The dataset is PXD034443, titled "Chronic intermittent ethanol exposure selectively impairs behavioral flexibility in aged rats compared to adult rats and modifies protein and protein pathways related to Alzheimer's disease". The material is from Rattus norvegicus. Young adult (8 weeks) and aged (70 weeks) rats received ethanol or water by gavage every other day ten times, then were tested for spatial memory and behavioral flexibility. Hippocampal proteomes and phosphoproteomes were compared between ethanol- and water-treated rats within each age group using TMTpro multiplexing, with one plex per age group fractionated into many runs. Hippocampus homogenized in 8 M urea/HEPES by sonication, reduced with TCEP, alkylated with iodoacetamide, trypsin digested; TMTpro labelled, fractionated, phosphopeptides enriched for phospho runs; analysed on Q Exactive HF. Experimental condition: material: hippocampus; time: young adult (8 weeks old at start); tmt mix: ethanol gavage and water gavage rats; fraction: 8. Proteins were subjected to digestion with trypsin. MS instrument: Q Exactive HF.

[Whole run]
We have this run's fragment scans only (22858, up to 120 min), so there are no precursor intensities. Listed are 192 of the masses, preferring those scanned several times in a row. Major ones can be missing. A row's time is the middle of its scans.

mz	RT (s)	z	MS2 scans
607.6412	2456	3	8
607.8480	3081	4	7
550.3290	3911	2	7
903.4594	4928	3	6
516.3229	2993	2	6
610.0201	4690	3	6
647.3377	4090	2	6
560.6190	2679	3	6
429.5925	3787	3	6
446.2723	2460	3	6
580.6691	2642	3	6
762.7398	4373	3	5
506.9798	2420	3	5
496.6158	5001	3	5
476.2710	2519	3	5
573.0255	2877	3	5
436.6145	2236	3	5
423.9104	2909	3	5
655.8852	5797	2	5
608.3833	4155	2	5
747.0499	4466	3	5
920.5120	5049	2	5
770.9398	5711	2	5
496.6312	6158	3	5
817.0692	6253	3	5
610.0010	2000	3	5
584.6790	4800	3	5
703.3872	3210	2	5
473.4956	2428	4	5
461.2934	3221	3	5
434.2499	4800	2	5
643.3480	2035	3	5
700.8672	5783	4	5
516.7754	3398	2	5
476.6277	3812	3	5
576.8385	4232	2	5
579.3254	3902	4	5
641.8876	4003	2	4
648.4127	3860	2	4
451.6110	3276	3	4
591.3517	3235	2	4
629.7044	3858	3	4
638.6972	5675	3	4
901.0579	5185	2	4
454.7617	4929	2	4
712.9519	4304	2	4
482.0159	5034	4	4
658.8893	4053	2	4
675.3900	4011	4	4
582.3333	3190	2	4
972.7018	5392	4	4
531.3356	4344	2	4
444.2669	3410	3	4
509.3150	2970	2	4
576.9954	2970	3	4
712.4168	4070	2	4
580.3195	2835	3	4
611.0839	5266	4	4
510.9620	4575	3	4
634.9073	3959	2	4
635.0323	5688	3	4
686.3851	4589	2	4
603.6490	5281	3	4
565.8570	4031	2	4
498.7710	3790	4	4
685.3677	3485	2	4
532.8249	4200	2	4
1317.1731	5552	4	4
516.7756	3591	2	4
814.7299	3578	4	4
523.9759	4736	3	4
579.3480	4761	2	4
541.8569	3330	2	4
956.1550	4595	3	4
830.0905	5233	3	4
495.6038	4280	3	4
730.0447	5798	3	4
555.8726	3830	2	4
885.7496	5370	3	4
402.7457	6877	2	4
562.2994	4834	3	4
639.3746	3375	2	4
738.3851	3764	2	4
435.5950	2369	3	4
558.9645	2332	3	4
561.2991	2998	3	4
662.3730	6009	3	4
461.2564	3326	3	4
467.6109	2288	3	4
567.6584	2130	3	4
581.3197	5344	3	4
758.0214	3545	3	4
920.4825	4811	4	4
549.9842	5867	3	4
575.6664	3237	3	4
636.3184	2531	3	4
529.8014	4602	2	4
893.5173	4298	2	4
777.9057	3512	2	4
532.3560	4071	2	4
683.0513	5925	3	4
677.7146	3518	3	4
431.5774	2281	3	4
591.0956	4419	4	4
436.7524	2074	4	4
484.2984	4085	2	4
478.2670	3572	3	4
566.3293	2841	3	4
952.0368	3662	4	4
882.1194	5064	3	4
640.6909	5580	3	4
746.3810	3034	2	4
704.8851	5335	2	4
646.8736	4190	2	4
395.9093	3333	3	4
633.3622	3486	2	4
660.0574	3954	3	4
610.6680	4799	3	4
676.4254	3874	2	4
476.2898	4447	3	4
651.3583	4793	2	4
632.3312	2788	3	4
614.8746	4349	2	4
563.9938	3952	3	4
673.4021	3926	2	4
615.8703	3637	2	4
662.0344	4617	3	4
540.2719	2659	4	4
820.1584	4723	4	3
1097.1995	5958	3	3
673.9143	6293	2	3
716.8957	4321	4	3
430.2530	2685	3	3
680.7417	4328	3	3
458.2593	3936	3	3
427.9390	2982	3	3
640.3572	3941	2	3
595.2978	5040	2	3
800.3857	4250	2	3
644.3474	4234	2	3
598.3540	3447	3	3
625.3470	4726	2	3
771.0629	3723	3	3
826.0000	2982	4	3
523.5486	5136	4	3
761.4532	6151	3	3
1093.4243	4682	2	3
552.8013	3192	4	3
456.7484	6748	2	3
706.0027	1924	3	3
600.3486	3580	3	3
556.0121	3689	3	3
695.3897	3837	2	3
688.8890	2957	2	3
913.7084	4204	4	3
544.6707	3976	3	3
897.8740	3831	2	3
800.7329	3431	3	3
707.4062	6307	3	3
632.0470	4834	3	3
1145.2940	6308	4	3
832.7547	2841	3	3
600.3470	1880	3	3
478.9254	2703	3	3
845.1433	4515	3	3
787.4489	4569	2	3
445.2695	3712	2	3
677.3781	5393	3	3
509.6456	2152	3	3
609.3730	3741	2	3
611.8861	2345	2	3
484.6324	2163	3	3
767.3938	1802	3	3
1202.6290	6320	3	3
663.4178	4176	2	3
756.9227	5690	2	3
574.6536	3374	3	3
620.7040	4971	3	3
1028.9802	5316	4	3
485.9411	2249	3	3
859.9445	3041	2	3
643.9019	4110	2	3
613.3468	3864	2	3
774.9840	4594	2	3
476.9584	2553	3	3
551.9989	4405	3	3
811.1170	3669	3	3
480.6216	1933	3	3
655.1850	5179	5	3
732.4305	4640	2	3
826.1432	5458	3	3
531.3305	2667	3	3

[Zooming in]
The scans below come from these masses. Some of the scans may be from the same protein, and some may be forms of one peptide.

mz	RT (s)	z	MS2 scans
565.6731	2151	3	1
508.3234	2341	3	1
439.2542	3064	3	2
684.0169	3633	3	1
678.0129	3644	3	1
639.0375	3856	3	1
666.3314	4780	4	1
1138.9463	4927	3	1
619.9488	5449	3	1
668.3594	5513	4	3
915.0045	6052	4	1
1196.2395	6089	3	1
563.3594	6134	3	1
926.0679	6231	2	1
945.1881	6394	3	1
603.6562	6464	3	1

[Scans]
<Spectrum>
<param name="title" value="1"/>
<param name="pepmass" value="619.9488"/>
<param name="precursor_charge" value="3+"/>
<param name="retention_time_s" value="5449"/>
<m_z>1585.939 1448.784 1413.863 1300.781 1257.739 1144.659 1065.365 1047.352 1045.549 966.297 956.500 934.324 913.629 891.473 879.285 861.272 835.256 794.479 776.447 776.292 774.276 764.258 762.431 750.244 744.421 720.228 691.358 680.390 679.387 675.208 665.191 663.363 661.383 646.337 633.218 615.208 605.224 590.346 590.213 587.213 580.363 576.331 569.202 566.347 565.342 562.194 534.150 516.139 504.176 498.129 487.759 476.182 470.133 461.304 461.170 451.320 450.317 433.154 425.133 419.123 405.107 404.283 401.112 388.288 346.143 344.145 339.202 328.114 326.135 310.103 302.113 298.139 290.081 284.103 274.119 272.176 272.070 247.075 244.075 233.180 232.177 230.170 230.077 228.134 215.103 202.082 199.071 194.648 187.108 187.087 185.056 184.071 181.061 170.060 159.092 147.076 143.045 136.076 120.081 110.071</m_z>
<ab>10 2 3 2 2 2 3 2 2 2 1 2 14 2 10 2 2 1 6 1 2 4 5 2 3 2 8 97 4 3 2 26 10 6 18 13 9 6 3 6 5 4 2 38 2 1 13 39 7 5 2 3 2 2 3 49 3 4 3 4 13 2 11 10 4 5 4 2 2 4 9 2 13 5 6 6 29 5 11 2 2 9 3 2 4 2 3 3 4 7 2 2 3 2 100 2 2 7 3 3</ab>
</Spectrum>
Ions assigned:
159.092  W immonium
680.390  y(3)
451.320  y(1)
516.139  b(4)-H2O
566.347  y(2)
272.070  b(2)-H2O
663.363  y(3)-NH3
633.218  b(5)
290.081  b(2)
615.208  b(5)-H2O
534.150  b(4)
405.107  int C[+57.0215]ED
401.112  b(3)-H2O
879.285  b(7)
302.113  int DW
605.224  a(5)
504.176  int C[+57.0215]EDV
776.447  y(4)-NH3
274.119  int DW-CO
344.145  int EDV
247.075  int MD
433.154  int MDW
764.258  b(6)
419.123  b(3)
187.108  int DV-CO
346.143  int DVM
215.103  int DV
230.077  int ND
1065.365  b(8)
461.170  int DVMD
1047.352  b(8)-H2O
861.272  b(7)-H2O
228.134  int IN
202.082  int ND-CO
326.135  int EDV-H2O
Suggested sequence: EC[+57.0215]EDVMDWINDK[+304.2071] (99%)

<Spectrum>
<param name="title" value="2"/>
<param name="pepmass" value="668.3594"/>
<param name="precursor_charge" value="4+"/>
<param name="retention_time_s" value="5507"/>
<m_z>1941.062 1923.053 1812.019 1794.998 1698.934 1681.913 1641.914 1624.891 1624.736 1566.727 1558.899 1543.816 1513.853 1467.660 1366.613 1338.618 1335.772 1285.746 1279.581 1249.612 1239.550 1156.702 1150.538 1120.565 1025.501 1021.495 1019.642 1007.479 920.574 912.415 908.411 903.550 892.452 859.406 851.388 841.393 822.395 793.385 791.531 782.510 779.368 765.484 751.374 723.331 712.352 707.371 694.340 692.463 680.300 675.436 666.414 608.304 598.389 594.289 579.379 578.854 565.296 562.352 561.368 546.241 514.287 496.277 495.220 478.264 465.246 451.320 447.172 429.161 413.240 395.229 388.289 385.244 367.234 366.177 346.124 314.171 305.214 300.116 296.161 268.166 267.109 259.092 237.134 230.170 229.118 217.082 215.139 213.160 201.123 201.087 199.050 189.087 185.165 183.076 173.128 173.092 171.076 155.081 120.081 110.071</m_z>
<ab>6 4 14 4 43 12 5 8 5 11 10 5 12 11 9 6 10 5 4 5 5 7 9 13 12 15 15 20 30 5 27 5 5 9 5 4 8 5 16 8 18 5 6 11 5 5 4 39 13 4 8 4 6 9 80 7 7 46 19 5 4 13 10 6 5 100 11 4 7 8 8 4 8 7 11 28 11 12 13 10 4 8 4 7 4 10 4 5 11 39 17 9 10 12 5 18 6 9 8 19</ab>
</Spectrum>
Ions assigned:
451.320  y(1)
579.379  y(2)
562.352  y(2)-NH3
1698.934  y(12)
692.463  y(3)
201.087  b(2)
920.574  y(5)
314.171  b(3)
561.368  y(2)-H2O
110.071  H immonium
173.092  a(2)
791.531  y(4)
1019.642  y(6)
1812.019  y(13)
496.277  b(5)-H2O
296.161  b(3)-H2O
183.076  b(2)-H2O
1513.853  y(10)
1681.913  y(12)-NH3
447.172  int TSEE
305.214  tag ion
346.124  int SEE
201.123  int VT
185.165  int IV-CO
217.082  int SE
495.220  int DLEH
189.087  int TS
859.406  b(8)
259.092  int EE
1624.891  y(11)-NH3
395.229  b(4)-H2O
1156.702  y(7)
366.177  int EHV
413.240  b(4)
578.854  y(7)^2+
171.076  int TS-H2O
1941.062  y(14)
903.550  y(5)-NH3
1285.746  y(8)
1641.914  y(11)
712.352  b(7)-H2O
465.246  int HVEV
213.160  int IV
173.128  int VT-CO
514.287  b(5)
1794.998  y(13)-NH3
1923.053  y(14)-H2O
237.134  int HV
675.436  y(3)-NH3
267.109  int EH
229.118  int DL
385.244  a(4)
841.393  b(8)-H2O
Suggested sequence: EAIVTSEELGQDLEHVEVLQK[+304.2071] (99%)

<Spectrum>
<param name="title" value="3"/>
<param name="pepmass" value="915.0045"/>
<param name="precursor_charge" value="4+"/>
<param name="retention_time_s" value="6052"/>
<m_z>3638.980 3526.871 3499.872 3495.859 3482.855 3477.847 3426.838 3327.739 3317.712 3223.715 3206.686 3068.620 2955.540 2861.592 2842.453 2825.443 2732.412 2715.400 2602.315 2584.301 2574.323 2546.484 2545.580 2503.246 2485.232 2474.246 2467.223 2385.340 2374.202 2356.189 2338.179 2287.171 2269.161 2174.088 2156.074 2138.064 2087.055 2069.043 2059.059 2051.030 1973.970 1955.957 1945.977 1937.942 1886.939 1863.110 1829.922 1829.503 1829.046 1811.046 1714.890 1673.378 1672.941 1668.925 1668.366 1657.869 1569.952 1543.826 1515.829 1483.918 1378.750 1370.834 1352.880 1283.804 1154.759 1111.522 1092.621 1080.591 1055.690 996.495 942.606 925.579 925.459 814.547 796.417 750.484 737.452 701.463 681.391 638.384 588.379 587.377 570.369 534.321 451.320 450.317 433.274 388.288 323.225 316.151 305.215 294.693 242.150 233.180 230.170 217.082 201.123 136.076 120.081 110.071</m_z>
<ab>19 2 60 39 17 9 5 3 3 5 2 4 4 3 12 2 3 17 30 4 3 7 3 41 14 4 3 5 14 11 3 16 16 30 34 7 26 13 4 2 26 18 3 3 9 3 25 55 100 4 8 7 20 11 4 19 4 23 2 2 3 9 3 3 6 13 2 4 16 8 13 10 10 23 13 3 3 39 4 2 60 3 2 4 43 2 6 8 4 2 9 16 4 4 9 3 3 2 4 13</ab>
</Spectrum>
Ions assigned:
588.379  y(2)
451.320  y(1)
2503.246  b(18)
701.463  y(3)
2156.074  b(15)-H2O
2602.315  b(19)
2174.088  b(15)
2087.055  b(14)
1973.970  b(13)
1829.922  b(11)
1543.826  b(8)
814.547  y(4)
1657.869  b(9)
1955.957  b(13)-H2O
2715.400  b(20)
294.693  y(2)^2+
2269.161  b(16)-H2O
1055.690  y(6)
2287.171  b(16)
2374.202  b(17)
2485.232  b(18)-H2O
796.417  b(4)
2069.043  b(14)-H2O
942.606  y(5)
110.071  H immonium
1111.522  b(7)
2356.189  b(17)-H2O
925.579  y(5)-NH3
925.459  b(5)
1886.939  b(12)
305.215  tag ion
1370.834  y(9)
996.495  b(6)
1714.890  b(10)
2546.484  y(18)
1154.759  y(7)
433.274  b(1)
242.150  int LQ
681.391  b(3)
2584.301  b(19)-H2O
1811.046  y(14)-NH3
120.081  F immonium
534.321  b(2)
2059.059  a(14)
1945.977  a(13)
2861.592  y(21)
1283.804  y(8)
2574.323  a(19)
201.123  int SL
217.082  int SE
316.151  int SEV
1515.829  a(8)
3206.686  b(24)
2825.443  b(21)-H2O
570.369  y(2)-H2O
1483.918  y(10)
Suggested sequence: [+304.2071]-QTFDEADK[+304.2071]NGDGSLSISEVLQLLHK[+304.2071] (99%)
Looks chimeric with: [+304.2071]-GYIVVEDLWK[+304.2071], 2+, precursor 915.54. Ions: b(3) 638.384, b(4) 737.452, y(3) 750.484, b(7) 1080.591

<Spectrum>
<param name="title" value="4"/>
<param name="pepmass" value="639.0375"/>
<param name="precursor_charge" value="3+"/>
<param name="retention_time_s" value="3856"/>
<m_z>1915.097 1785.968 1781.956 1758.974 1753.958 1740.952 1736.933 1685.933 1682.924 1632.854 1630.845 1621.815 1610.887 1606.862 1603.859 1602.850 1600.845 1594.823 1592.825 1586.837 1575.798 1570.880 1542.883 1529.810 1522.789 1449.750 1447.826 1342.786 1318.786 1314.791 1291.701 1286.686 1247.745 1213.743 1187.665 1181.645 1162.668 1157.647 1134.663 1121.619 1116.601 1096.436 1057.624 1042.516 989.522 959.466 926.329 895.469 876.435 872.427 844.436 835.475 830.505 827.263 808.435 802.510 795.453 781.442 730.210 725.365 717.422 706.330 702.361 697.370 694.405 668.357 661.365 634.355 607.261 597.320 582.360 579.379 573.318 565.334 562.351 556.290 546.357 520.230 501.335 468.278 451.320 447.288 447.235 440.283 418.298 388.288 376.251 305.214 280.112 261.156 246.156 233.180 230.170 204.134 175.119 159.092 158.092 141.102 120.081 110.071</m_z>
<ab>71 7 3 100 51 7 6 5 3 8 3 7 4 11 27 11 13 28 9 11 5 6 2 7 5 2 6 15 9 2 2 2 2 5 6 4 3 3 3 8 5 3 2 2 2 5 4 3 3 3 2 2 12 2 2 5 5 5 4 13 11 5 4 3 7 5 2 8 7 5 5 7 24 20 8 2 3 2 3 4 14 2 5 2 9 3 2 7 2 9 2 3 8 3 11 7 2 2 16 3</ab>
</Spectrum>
Ions assigned:
1915.097  prec
573.318  y(5)
1342.786  b(6)
175.119  y(1)
1318.786  y(9)
305.214  tag ion
1570.880  b(8)
1447.826  y(10)
1213.743  b(5)
668.357  b(3)
597.320  b(2)
781.442  b(4)
702.361  y(6)
468.278  b(1)
1134.663  y(7)
1247.745  y(8)
1314.791  a(6)
440.283  a(1)
158.092  y(1)-NH3
835.475  b(9)^2+
246.156  y(2)
556.290  y(5)-NH3
1542.883  a(8)
Suggested sequence: [+304.2071]-YEALK[+304.2071]EPMVAR (99%)

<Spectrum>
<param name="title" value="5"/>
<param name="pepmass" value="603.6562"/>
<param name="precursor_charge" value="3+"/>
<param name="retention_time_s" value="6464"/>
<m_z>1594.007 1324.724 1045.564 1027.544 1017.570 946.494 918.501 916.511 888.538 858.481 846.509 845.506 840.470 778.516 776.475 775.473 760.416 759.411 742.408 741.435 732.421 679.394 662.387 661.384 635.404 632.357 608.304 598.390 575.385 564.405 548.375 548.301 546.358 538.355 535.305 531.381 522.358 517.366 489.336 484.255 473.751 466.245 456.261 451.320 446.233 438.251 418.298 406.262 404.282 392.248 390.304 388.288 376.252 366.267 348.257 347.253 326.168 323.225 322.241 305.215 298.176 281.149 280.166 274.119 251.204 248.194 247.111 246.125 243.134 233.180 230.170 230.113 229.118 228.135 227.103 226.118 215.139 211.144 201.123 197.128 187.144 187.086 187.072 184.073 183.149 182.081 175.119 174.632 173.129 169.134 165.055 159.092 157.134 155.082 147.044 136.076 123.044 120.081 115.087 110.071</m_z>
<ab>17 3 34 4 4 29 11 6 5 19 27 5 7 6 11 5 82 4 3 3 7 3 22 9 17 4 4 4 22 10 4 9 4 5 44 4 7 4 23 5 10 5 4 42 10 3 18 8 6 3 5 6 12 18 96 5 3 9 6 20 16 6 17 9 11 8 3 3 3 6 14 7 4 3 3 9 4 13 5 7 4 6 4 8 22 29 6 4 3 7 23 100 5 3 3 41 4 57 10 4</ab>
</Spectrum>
Ions assigned:
159.092  W immonium
760.416  b(4)
535.305  b(2)
136.076  Y immonium
1045.564  b(6)
182.081  y(1)
946.494  b(5)
305.215  tag ion
280.166  int PIS-H2O
298.176  int PIS
918.501  a(5)
406.262  b(1)
732.421  a(4)
281.149  y(2)
484.255  int PISW
632.357  b(3)
1027.544  b(6)-H2O
1017.570  a(6)
742.408  b(4)-H2O
1324.724  b(9)-H2O
Suggested sequence: [+304.2071]-TEPQWVPISWVY (99%)

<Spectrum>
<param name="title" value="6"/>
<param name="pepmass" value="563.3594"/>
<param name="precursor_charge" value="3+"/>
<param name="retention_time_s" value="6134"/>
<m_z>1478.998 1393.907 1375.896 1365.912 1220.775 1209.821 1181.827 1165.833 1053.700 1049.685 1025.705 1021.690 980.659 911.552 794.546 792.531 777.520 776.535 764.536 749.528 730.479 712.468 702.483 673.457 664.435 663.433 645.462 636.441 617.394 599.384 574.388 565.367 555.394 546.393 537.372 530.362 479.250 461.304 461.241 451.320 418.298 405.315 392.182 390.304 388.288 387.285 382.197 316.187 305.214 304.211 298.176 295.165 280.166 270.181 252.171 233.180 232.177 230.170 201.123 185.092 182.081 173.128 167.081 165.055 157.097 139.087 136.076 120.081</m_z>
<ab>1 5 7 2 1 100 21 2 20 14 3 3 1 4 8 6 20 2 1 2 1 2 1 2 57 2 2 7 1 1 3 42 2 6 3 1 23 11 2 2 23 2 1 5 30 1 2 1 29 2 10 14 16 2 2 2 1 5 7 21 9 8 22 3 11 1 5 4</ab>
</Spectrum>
Ions assigned:
1209.821  b(5)
664.435  b(3)
565.367  b(2)
305.214  tag ion
479.250  y(4)
418.298  b(1)
167.081  int PS-H2O
1181.827  a(5)
185.092  int PS
777.520  b(4)
280.166  int PSL-H2O
295.165  y(2)
157.097  int PS-CO
298.176  int PSL
182.081  y(1)
173.128  int SL-CO
201.123  int SL
1375.896  b(7)-H2O
636.441  a(3)
792.531  int FVIK[+304.2071]
546.393  int IK[+304.2071]
136.076  Y immonium
1393.907  b(7)
390.304  a(1)
911.552  y(5)
120.081  F immonium
537.372  a(2)
1365.912  a(7)
382.197  y(3)
645.462  int VIK[+304.2071]
749.528  a(4)
461.241  y(4)-H2O
530.362  int K[+304.2071]P
730.479  int IK[+304.2071]PS
599.384  int K[+304.2071]PS-H2O
617.394  int K[+304.2071]PS
Suggested sequence: [+304.2071]-LFVIK[+304.2071]PSLY (99%)

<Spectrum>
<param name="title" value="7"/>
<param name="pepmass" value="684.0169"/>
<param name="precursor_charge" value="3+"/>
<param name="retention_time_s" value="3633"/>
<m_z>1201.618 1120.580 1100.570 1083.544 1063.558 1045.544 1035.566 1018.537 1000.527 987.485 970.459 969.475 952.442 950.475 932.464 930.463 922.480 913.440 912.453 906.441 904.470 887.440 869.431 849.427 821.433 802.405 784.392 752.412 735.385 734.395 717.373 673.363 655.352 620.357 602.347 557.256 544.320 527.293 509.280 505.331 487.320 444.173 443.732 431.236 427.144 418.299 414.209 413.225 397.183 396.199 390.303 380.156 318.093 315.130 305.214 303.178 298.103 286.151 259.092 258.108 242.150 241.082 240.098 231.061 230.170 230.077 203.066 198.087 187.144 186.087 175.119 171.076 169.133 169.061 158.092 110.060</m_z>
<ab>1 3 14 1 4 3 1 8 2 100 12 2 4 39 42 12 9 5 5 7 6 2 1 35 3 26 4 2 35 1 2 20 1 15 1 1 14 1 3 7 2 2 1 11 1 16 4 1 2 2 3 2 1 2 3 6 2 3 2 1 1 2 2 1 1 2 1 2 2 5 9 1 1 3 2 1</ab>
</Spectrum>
Ions assigned:
987.485  y(8)
932.464  b(6)-H2O
950.475  b(6)
735.385  b(4)
849.427  b(5)
802.405  y(6)
673.363  y(5)
418.299  b(1)
620.357  b(3)
544.320  y(4)
1100.570  y(9)
970.459  y(8)-NH3
930.463  y(7)
431.236  y(3)
922.480  a(6)
175.119  y(1)
505.331  b(2)
303.178  y(2)
913.440  y(7)-NH3
912.453  y(7)-H2O
186.087  int GQ
414.209  y(3)-NH3
784.392  y(6)-H2O
1063.558  b(7)
286.151  y(2)-NH3
1045.544  b(7)-H2O
1120.580  b(8)
305.214  tag ion
821.433  a(5)
390.303  a(1)
444.173  int GQEE
315.130  int GQE
259.092  int EE
487.320  b(2)-H2O
241.082  int EE-H2O
158.092  y(1)-NH3
969.475  y(8)-H2O
240.098  int QE-H2O
230.077  int DN
717.373  b(4)-H2O
1201.618  y(10)
1083.544  y(9)-NH3
1035.566  a(7)
655.352  y(5)-H2O
318.093  int SDD
527.293  y(4)-NH3
602.347  b(3)-H2O
258.108  int QE
231.061  int DD
242.150  int IQ
203.066  int SD
413.225  y(3)-H2O
Suggested sequence: [+304.2071]-LSDDNTIGQEEIQQR (99%)

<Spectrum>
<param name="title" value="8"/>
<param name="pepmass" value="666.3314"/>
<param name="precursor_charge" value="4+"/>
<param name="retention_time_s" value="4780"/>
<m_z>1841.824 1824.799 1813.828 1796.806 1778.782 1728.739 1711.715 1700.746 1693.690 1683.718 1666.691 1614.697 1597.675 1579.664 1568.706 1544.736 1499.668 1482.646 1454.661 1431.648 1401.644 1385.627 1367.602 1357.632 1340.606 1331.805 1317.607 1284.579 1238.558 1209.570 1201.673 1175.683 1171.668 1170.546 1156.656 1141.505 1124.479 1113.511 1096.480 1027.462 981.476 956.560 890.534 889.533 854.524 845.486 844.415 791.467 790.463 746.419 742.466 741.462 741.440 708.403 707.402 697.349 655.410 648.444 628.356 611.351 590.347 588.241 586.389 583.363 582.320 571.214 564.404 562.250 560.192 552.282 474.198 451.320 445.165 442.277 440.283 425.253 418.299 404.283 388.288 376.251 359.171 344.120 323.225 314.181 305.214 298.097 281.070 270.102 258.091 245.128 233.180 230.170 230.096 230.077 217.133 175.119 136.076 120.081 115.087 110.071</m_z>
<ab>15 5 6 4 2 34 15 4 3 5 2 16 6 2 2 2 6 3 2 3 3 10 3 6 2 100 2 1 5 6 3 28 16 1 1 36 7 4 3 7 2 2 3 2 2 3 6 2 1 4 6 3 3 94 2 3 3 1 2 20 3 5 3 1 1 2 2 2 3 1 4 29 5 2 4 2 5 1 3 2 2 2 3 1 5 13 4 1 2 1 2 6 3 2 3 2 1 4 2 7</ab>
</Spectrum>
Ions assigned:
708.403  y(3)
1141.505  b(6)
1728.739  b(11)
451.320  y(1)
611.351  y(2)
1614.697  b(10)
1711.715  b(11)-NH3
1841.824  b(12)
1385.627  b(8)
110.071  H immonium
1027.462  b(5)
1124.479  b(6)-NH3
1597.675  b(10)-NH3
1499.668  b(9)
1813.828  a(12)
1357.632  a(8)
305.214  tag ion
1824.799  b(12)-NH3
588.241  int PFNDN
1238.558  b(7)
1700.746  a(11)
120.081  F immonium
1113.511  a(6)
474.198  int PFND
1482.646  b(9)-NH3
217.133  int PF-CO
230.096  int PC[+57.0215]-CO
258.091  int PC[+57.0215]
359.171  int NPF
230.077  int ND
562.250  b(6)-H2O^2+
344.120  int NDN
582.320  y(7)^2+
245.128  int PF
136.076  Y immonium
Suggested sequence: [+304.2071]-C[+57.0215]HFDYNPFNDNLIPC[+57.0215]K[+304.2071] (99%)
Looks chimeric with: [+304.2071]-AVDSLVPIGR, 2+, precursor 665.91. Ions: y(1) 175.119, y(4) 442.277, b(3) 590.347, y(7) 741.462, b(5) 790.463, b(6) 889.533

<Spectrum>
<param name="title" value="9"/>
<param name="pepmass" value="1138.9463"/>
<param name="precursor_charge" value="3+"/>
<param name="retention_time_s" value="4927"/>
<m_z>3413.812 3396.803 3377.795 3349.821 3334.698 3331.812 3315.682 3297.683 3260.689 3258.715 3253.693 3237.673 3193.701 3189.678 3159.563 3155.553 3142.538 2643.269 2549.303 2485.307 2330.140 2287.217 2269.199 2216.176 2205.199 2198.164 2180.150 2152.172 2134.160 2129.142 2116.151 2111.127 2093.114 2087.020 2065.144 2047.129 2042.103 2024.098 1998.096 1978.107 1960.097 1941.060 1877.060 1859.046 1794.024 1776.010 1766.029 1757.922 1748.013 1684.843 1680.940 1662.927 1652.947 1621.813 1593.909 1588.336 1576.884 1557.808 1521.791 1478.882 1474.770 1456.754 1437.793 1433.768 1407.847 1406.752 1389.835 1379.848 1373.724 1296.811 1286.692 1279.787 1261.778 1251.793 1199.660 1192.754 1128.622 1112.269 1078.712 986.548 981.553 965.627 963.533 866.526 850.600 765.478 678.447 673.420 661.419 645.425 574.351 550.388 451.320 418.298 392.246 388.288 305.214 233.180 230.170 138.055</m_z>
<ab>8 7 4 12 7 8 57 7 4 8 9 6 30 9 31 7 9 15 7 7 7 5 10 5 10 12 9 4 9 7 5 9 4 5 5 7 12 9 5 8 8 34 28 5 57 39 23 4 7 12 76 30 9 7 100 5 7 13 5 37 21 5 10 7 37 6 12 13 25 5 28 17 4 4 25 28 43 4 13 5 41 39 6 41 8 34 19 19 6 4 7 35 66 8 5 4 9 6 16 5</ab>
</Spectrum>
Ions assigned:
1593.909  b(9)
1680.940  b(10)
451.320  y(1)
1794.024  b(11)
1128.622  y(7)
866.526  y(5)
981.553  y(6)
965.627  b(3)
1776.010  b(11)-H2O
1407.847  b(7)
1478.882  b(8)
550.388  y(2)
1941.060  b(12)
765.478  y(4)
1662.927  b(10)-H2O
1192.754  b(5)
1286.692  y(9)
1877.060  b(12)-CH4SO
1373.724  y(10)
1199.660  y(8)
1766.029  a(11)
1474.770  y(11)
678.447  y(3)
1279.787  b(6)
1379.848  a(7)
1078.712  b(4)
1557.808  y(12)-CH4SO
2042.103  b(13)
1389.835  b(7)-H2O
2198.164  b(15)-H2O
2269.199  b(16)-H2O
2111.127  b(14)-H2O
1652.947  a(10)
2024.098  b(13)-H2O
305.214  tag ion
1978.107  b(13)-CH4SO
850.600  b(2)
418.298  b(1)
2549.303  b(18)
2129.142  b(14)
2485.307  b(18)-CH4SO
1576.884  b(9)-NH3
1621.813  y(12)
661.419  y(3)-NH3
2065.144  b(14)-CH4SO
1456.754  y(11)-H2O
2287.217  b(16)
2216.176  b(15)
1261.778  b(6)-H2O
2152.172  b(15)-CH4SO
1757.922  y(14)-CH4SO
1251.793  a(6)
Suggested sequence: [+304.2071]-LK[+304.2071]DLNSQADSLM[+15.9949]TSSAFDTSQVK[+304.2071] (99%)

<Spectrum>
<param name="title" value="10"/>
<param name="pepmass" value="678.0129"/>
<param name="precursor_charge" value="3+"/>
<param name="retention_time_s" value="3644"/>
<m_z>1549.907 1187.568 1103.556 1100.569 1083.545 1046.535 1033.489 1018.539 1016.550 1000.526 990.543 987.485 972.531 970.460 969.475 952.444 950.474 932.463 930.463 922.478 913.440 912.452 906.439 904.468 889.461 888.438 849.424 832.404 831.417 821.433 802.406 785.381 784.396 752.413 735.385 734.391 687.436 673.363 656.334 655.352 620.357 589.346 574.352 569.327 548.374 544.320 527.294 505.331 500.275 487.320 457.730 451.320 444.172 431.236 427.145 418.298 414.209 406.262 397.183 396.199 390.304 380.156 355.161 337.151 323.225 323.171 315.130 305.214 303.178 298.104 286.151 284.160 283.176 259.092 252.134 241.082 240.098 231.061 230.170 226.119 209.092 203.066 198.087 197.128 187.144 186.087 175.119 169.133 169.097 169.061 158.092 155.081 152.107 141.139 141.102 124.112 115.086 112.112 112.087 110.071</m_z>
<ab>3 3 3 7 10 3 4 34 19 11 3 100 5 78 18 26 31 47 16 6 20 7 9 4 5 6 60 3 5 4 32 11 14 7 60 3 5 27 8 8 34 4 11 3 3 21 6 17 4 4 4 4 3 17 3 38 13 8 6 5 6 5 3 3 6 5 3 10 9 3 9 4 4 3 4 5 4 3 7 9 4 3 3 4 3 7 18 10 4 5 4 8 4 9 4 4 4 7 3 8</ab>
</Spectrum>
Ions assigned: -
Suggested sequence: unassigned

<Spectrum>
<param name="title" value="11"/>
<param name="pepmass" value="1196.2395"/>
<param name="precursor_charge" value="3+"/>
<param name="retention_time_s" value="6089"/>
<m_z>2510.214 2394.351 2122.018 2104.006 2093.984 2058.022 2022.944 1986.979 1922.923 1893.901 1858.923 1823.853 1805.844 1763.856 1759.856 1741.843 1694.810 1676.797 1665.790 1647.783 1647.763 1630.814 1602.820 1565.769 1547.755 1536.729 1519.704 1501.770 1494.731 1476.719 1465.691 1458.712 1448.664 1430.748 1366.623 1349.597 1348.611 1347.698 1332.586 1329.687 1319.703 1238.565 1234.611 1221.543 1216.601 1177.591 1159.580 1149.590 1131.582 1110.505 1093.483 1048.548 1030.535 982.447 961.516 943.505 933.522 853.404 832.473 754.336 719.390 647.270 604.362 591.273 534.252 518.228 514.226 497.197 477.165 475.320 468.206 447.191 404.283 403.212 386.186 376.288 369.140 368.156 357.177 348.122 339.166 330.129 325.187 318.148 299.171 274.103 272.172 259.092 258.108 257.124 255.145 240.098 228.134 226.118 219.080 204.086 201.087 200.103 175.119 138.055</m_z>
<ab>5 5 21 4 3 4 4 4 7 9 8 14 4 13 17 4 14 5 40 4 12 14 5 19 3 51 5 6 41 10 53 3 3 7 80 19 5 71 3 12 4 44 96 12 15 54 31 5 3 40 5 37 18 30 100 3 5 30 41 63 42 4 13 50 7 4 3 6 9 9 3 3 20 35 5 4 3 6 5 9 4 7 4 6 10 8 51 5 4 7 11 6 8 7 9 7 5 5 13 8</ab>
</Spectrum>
Ions assigned:
961.516  b(6)
1234.611  b(9)
1366.623  y(11)
1347.698  b(10)
754.336  y(6)
1177.591  b(8)
1465.691  y(12)
1536.729  y(13)
272.172  y(2)
591.273  y(5)
1238.565  y(10)
719.390  b(4)
832.473  b(5)
1494.731  b(11)
1110.505  y(9)
1048.548  b(7)
403.212  y(3)
1159.580  b(8)-H2O
853.404  y(7)
982.447  y(8)
2122.018  b(17)
404.283  b(1)
1349.597  y(11)-NH3
1565.769  b(12)
1030.535  b(7)-H2O
1759.856  b(14)-CH4SO
1216.601  b(9)-H2O
1694.810  b(13)
1823.853  b(14)
1630.814  b(13)-CH4SO
604.362  b(3)
175.119  y(1)
1763.856  y(15)
1647.763  y(14)-NH3
1221.543  y(10)-NH3
1329.687  b(10)-H2O
255.145  y(2)-NH3
299.171  int VQA
1476.719  b(11)-H2O
348.122  int M[+15.9949]AE
477.165  int M[+15.9949]AEE
219.080  int M[+15.9949]A
475.320  b(2)
274.103  int SEG
228.134  int VQ
1858.923  b(15)-CH4SO
257.124  int QQ
330.129  int AEE
1922.923  b(15)
534.252  y(4)
240.098  int QE-H2O
318.148  int GLM[+15.9949]
1501.770  b(12)-CH4SO
357.177  int EVQ
1093.483  y(9)-NH3
1676.797  b(13)-H2O
1348.611  y(11)-H2O
259.092  int EE
1149.590  a(8)
201.087  int AE
200.103  int QA
386.186  y(3)-NH3
933.522  a(6)
1519.704  y(13)-NH3
1319.703  a(10)
1805.844  b(14)-H2O
1986.979  b(16)-CH4SO
2058.022  b(17)-CH4SO
2104.006  b(17)-H2O
258.108  int QE
376.288  a(1)
339.166  int EVQ-H2O
1448.664  y(12)-NH3
1547.755  b(12)-H2O
943.505  b(6)-H2O
514.226  int QQQE
447.191  int EGLM[+15.9949]
Suggested sequence: [+304.2071]-VAEDLESEGLM[+15.9949]AEEVQAVQQQEVYGMMPR (99%)

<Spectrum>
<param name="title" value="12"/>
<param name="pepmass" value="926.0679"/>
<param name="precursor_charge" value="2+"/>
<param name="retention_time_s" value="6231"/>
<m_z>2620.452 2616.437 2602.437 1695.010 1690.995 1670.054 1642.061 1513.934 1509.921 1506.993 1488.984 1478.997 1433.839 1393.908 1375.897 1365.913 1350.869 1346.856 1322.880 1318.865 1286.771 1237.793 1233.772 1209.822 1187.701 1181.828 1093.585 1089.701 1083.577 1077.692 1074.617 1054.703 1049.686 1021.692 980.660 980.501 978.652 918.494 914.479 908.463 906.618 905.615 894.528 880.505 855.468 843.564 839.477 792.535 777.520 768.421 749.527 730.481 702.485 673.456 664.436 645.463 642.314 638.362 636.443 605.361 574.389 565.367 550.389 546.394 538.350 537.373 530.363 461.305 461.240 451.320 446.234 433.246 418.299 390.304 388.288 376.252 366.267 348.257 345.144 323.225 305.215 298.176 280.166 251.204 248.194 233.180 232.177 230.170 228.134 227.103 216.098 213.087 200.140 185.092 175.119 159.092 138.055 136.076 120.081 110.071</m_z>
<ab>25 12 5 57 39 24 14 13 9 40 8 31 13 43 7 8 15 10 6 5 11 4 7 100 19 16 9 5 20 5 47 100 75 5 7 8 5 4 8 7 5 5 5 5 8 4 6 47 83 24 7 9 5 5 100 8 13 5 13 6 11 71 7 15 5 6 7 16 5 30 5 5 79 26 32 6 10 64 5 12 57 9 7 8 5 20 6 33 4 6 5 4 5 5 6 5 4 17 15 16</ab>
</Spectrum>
Against scan 6, this peptide measures about 163.06 Da heavier. Shared peaks include scan 6's b(1), b(2), b(3), b(4), b(5) and b(7). Shifted by that mass: that scan's y(1) to 345.144 (y(2) here), y(4) to 642.314 (y(5) here), y(5) to 1074.617 (y(6) here).
Ions assigned:
1209.822  b(5)
664.436  b(3)
777.520  b(4)
418.299  b(1)
565.367  b(2)
305.215  tag ion
1074.617  y(6)
792.535  int FVIK[+304.2071]
1393.908  b(7)
1506.993  b(8)
1478.997  a(8)
390.304  a(1)
1670.054  b(9)
1187.701  y(7)
136.076  Y immonium
1181.828  a(5)
120.081  F immonium
1642.061  a(9)
1433.839  y(9)
636.443  a(3)
642.314  y(5)
1286.771  y(8)
730.481  int IK[+304.2071]PS
298.176  int PSL
1488.984  b(8)-H2O
1365.913  a(7)
645.463  int VIK[+304.2071]
749.527  a(4)
1375.897  b(7)-H2O
280.166  int PSL-H2O
537.373  a(2)
461.240  int PSLY
345.144  y(2)
Suggested sequence: [+304.2071]-LFVIK[+304.2071]PSLYY (99%)

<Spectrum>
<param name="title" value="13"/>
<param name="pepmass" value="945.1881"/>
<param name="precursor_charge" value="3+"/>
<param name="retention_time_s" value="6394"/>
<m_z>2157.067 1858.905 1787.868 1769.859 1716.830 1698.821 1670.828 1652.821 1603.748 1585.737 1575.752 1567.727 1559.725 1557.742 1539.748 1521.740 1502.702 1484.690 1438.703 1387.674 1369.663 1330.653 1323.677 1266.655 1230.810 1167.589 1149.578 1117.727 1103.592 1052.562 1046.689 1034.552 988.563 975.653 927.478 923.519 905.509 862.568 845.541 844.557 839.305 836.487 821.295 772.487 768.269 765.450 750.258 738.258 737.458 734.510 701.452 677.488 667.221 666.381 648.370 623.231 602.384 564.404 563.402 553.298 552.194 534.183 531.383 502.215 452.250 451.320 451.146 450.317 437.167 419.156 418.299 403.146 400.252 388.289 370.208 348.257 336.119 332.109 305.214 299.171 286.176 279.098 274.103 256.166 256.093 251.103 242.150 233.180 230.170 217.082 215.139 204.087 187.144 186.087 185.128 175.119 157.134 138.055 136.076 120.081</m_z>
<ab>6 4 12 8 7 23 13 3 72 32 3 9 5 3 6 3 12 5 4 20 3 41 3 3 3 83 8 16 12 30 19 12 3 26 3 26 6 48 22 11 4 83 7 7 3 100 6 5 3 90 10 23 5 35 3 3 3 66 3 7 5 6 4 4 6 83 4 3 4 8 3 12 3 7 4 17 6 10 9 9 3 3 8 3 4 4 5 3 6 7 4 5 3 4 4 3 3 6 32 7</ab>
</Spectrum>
Ions assigned:
765.450  b(4)
734.510  y(4)
1167.589  b(8)
836.487  b(5)
451.320  y(1)
1603.748  b(12)
564.404  y(2)
862.568  y(5)
1330.653  b(9)
666.381  b(3)
136.076  Y immonium
1585.737  b(12)-H2O
1052.562  b(7)
923.519  b(6)
975.653  y(6)
1698.821  b(13)-H2O
677.488  y(3)
845.541  y(5)-NH3
1387.674  b(10)
1046.689  y(7)
1117.727  y(8)
1034.552  b(7)-H2O
1787.868  b(14)
403.146  int ASED
1502.702  b(11)
1103.592  b(8)-CH4SO
332.109  int SED
701.452  b(4)-CH4SO
305.214  tag ion
299.171  int IQG
1769.859  b(14)-H2O
274.103  int GDT
1149.578  b(8)-H2O
1716.830  b(13)
772.487  b(5)-CH4SO
217.082  int SE
553.298  b(2)
1539.748  b(12)-CH4SO
452.250  b(1)
2157.067  b(18)
336.119  int DYG
905.509  b(6)-H2O
1484.690  b(11)-H2O
242.150  int IQ
1858.905  b(15)
186.087  int QG
1438.703  b(11)-CH4SO
215.139  int TL
437.167  int YGDT
256.093  int GDT-H2O
451.146  int DYGD
185.128  int LA
251.103  int DY-CO
370.208  int AIQG
602.384  b(3)-CH4SO
1266.655  b(9)-CH4SO
157.134  int LA-CO
648.370  b(3)-H2O
988.563  b(7)-CH4SO
286.176  int TLA
187.144  int TL-CO
256.166  int LAA
737.458  a(4)
1369.663  b(10)-H2O
1575.752  a(12)
279.098  int DY
1230.810  y(9)
1323.677  b(10)-CH4SO
Suggested sequence: [+304.2071]-M[+15.9949]TLVASEDYGDTLAAIQGLLK[+304.2071] (99%)

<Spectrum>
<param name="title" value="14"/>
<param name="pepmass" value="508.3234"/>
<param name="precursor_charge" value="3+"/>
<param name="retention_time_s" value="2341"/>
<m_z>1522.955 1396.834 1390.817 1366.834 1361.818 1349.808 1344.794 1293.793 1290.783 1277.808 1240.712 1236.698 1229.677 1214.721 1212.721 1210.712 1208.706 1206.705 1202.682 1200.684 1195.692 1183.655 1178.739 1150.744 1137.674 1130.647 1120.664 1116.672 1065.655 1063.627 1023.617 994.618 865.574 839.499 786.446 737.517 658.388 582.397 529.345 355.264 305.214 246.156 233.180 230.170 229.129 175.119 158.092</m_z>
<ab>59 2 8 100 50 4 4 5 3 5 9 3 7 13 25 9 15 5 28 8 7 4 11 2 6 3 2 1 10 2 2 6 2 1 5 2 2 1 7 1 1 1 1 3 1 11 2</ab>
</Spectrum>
Ions assigned:
1522.955  prec
1178.739  b(5)
175.119  y(1)
1065.655  b(4)
529.345  y(5)
994.618  b(3)
1277.808  b(6)
786.446  y(7)
1150.744  a(5)
158.092  y(1)-NH3
737.517  b(1)
865.574  b(2)
658.388  y(6)
229.129  y(2)-NH3
305.214  tag ion
246.156  y(2)
Suggested sequence: [+304.2071]-K[+304.2071]QEALVAR (90%)

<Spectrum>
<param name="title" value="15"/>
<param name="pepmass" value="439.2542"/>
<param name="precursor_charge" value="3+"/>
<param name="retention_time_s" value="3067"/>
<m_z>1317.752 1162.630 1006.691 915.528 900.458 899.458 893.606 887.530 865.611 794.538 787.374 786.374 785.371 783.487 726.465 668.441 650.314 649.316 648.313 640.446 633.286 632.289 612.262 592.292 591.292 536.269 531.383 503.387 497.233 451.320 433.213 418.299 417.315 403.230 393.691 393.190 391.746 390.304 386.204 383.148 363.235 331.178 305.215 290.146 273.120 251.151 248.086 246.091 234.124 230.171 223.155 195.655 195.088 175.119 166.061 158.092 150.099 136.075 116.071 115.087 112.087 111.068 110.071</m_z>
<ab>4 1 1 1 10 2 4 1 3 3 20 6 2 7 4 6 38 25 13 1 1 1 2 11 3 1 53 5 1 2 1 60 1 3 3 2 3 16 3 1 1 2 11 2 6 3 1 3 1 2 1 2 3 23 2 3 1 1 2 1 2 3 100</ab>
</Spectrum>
Ions assigned:
110.071  H immonium
418.299  b(1)
531.383  b(2)
175.119  y(1)
390.304  a(1)
648.313  y(6)
305.215  tag ion
273.120  y(2)-NH3
668.441  b(3)
503.387  a(2)
391.746  b(5)^2+
195.088  int HG
386.204  y(3)-NH3
403.230  y(3)
251.151  int LH
591.292  y(5)
246.091  int GGM
158.092  y(1)-NH3
290.146  y(2)
785.371  y(7)
112.087  R-NH3 immonium
393.190  y(7)^2+
363.235  b(4)^2+
383.148  int HGGM
640.446  a(3)
223.155  int LH-CO
Suggested sequence: [+304.2071]-ILHGGMIDR (99%)

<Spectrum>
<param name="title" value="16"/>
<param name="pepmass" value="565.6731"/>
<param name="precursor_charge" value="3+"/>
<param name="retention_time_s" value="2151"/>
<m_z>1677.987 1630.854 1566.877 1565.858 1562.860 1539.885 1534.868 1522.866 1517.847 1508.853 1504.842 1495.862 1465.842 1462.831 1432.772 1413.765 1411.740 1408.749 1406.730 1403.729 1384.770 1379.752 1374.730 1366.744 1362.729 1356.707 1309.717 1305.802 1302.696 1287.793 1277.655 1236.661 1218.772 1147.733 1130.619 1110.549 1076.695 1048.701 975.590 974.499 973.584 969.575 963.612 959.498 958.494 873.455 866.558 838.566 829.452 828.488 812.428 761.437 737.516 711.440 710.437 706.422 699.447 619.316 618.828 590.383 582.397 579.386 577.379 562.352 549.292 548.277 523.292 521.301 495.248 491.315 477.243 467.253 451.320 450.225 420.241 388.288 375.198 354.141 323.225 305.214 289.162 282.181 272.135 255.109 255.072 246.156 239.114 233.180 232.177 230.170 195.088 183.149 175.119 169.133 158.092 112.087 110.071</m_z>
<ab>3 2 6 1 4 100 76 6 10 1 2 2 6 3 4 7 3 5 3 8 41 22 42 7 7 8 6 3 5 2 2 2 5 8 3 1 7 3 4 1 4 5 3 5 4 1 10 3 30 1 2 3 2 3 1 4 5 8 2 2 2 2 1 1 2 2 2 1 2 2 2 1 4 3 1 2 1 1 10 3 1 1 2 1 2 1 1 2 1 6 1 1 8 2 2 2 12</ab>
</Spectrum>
Ions assigned:
829.452  y(8)
866.558  b(2)
619.316  y(6)
1147.733  b(5)
175.119  y(1)
1076.695  b(4)
1218.772  b(6)
958.494  y(9)
1048.701  a(4)
305.214  tag ion
1305.802  b(7)
838.566  a(2)
963.612  b(3)
477.243  y(4)
737.516  b(1)
158.092  y(1)-NH3
548.277  y(5)
112.087  R-NH3 immonium
1287.793  b(7)-H2O
812.428  y(8)-NH3
272.135  y(2)-NH3
289.162  y(2)
Suggested sequence: [+304.2071]-K[+304.2071]EPIAASTNR (99%)

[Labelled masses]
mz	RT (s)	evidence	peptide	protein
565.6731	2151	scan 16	[+304.2071]-K[+304.2071]EPIAASTNR	Sptan1
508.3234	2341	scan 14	[+304.2071]-K[+304.2071]QEALVAR	Sptan1
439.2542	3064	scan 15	[+304.2071]-ILHGGMIDR	Pals2
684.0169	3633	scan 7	[+304.2071]-LSDDNTIGQEEIQQR	Sptan1
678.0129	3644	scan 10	unlabelled	-
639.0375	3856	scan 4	[+304.2071]-YEALK[+304.2071]EPMVAR	Sptan1
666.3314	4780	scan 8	[+304.2071]-C[+57.0215]HFDYNPFNDNLIPC[+57.0215]K[+304.2071]	Pals2
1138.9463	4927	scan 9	[+304.2071]-LK[+304.2071]DLNSQADSLM[+15.9949]TSSAFDTSQVK[+304.2071]	Sptan1
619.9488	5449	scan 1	EC[+57.0215]EDVMDWINDK[+304.2071]	Sptan1
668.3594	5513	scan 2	EAIVTSEELGQDLEHVEVLQK[+304.2071]	Sptan1
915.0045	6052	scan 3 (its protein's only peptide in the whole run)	[+304.2071]-QTFDEADK[+304.2071]NGDGSLSISEVLQLLHK[+304.2071]	Plch2 (rests on one peptide)
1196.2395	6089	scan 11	[+304.2071]-VAEDLESEGLM[+15.9949]AEEVQAVQQQEVYGMMPR	Sptan1
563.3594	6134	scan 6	[+304.2071]-LFVIK[+304.2071]PSLY	Ndufb5
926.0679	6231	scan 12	[+304.2071]-LFVIK[+304.2071]PSLYY	Ndufb5
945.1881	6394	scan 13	[+304.2071]-M[+15.9949]TLVASEDYGDTLAAIQGLLK[+304.2071]	Sptan1
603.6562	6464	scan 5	[+304.2071]-TEPQWVPISWVY	Pals2

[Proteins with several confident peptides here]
- Scans 1, 2, 4, 7, 9, 11, 13, 14 and 16: 9 peptides of Spectrin alpha chain, non-erythrocytic 1 (Sptan1, P16086). These scans cover residues 157-189, 758-776, 803-812, 1153-1181, 1714-1736, 1830-1844 and 1890-1910 of its 2472 residues.
- Scans 5, 8 and 15: 3 peptides of Protein associated with LIN7 2, MAGUK p55 family member (Pals2, B5DFE0). These scans cover residues 183-191, 248-263 and 555-566 of its 566 residues.
- Scans 6 and 12: 2 peptides of NADH dehydrogenase [ubiquinone] 1 beta subcomplex subunit 5, mitochondrial (Ndufb5, D4A565). These scans cover residues 96-105 of its 231 residues.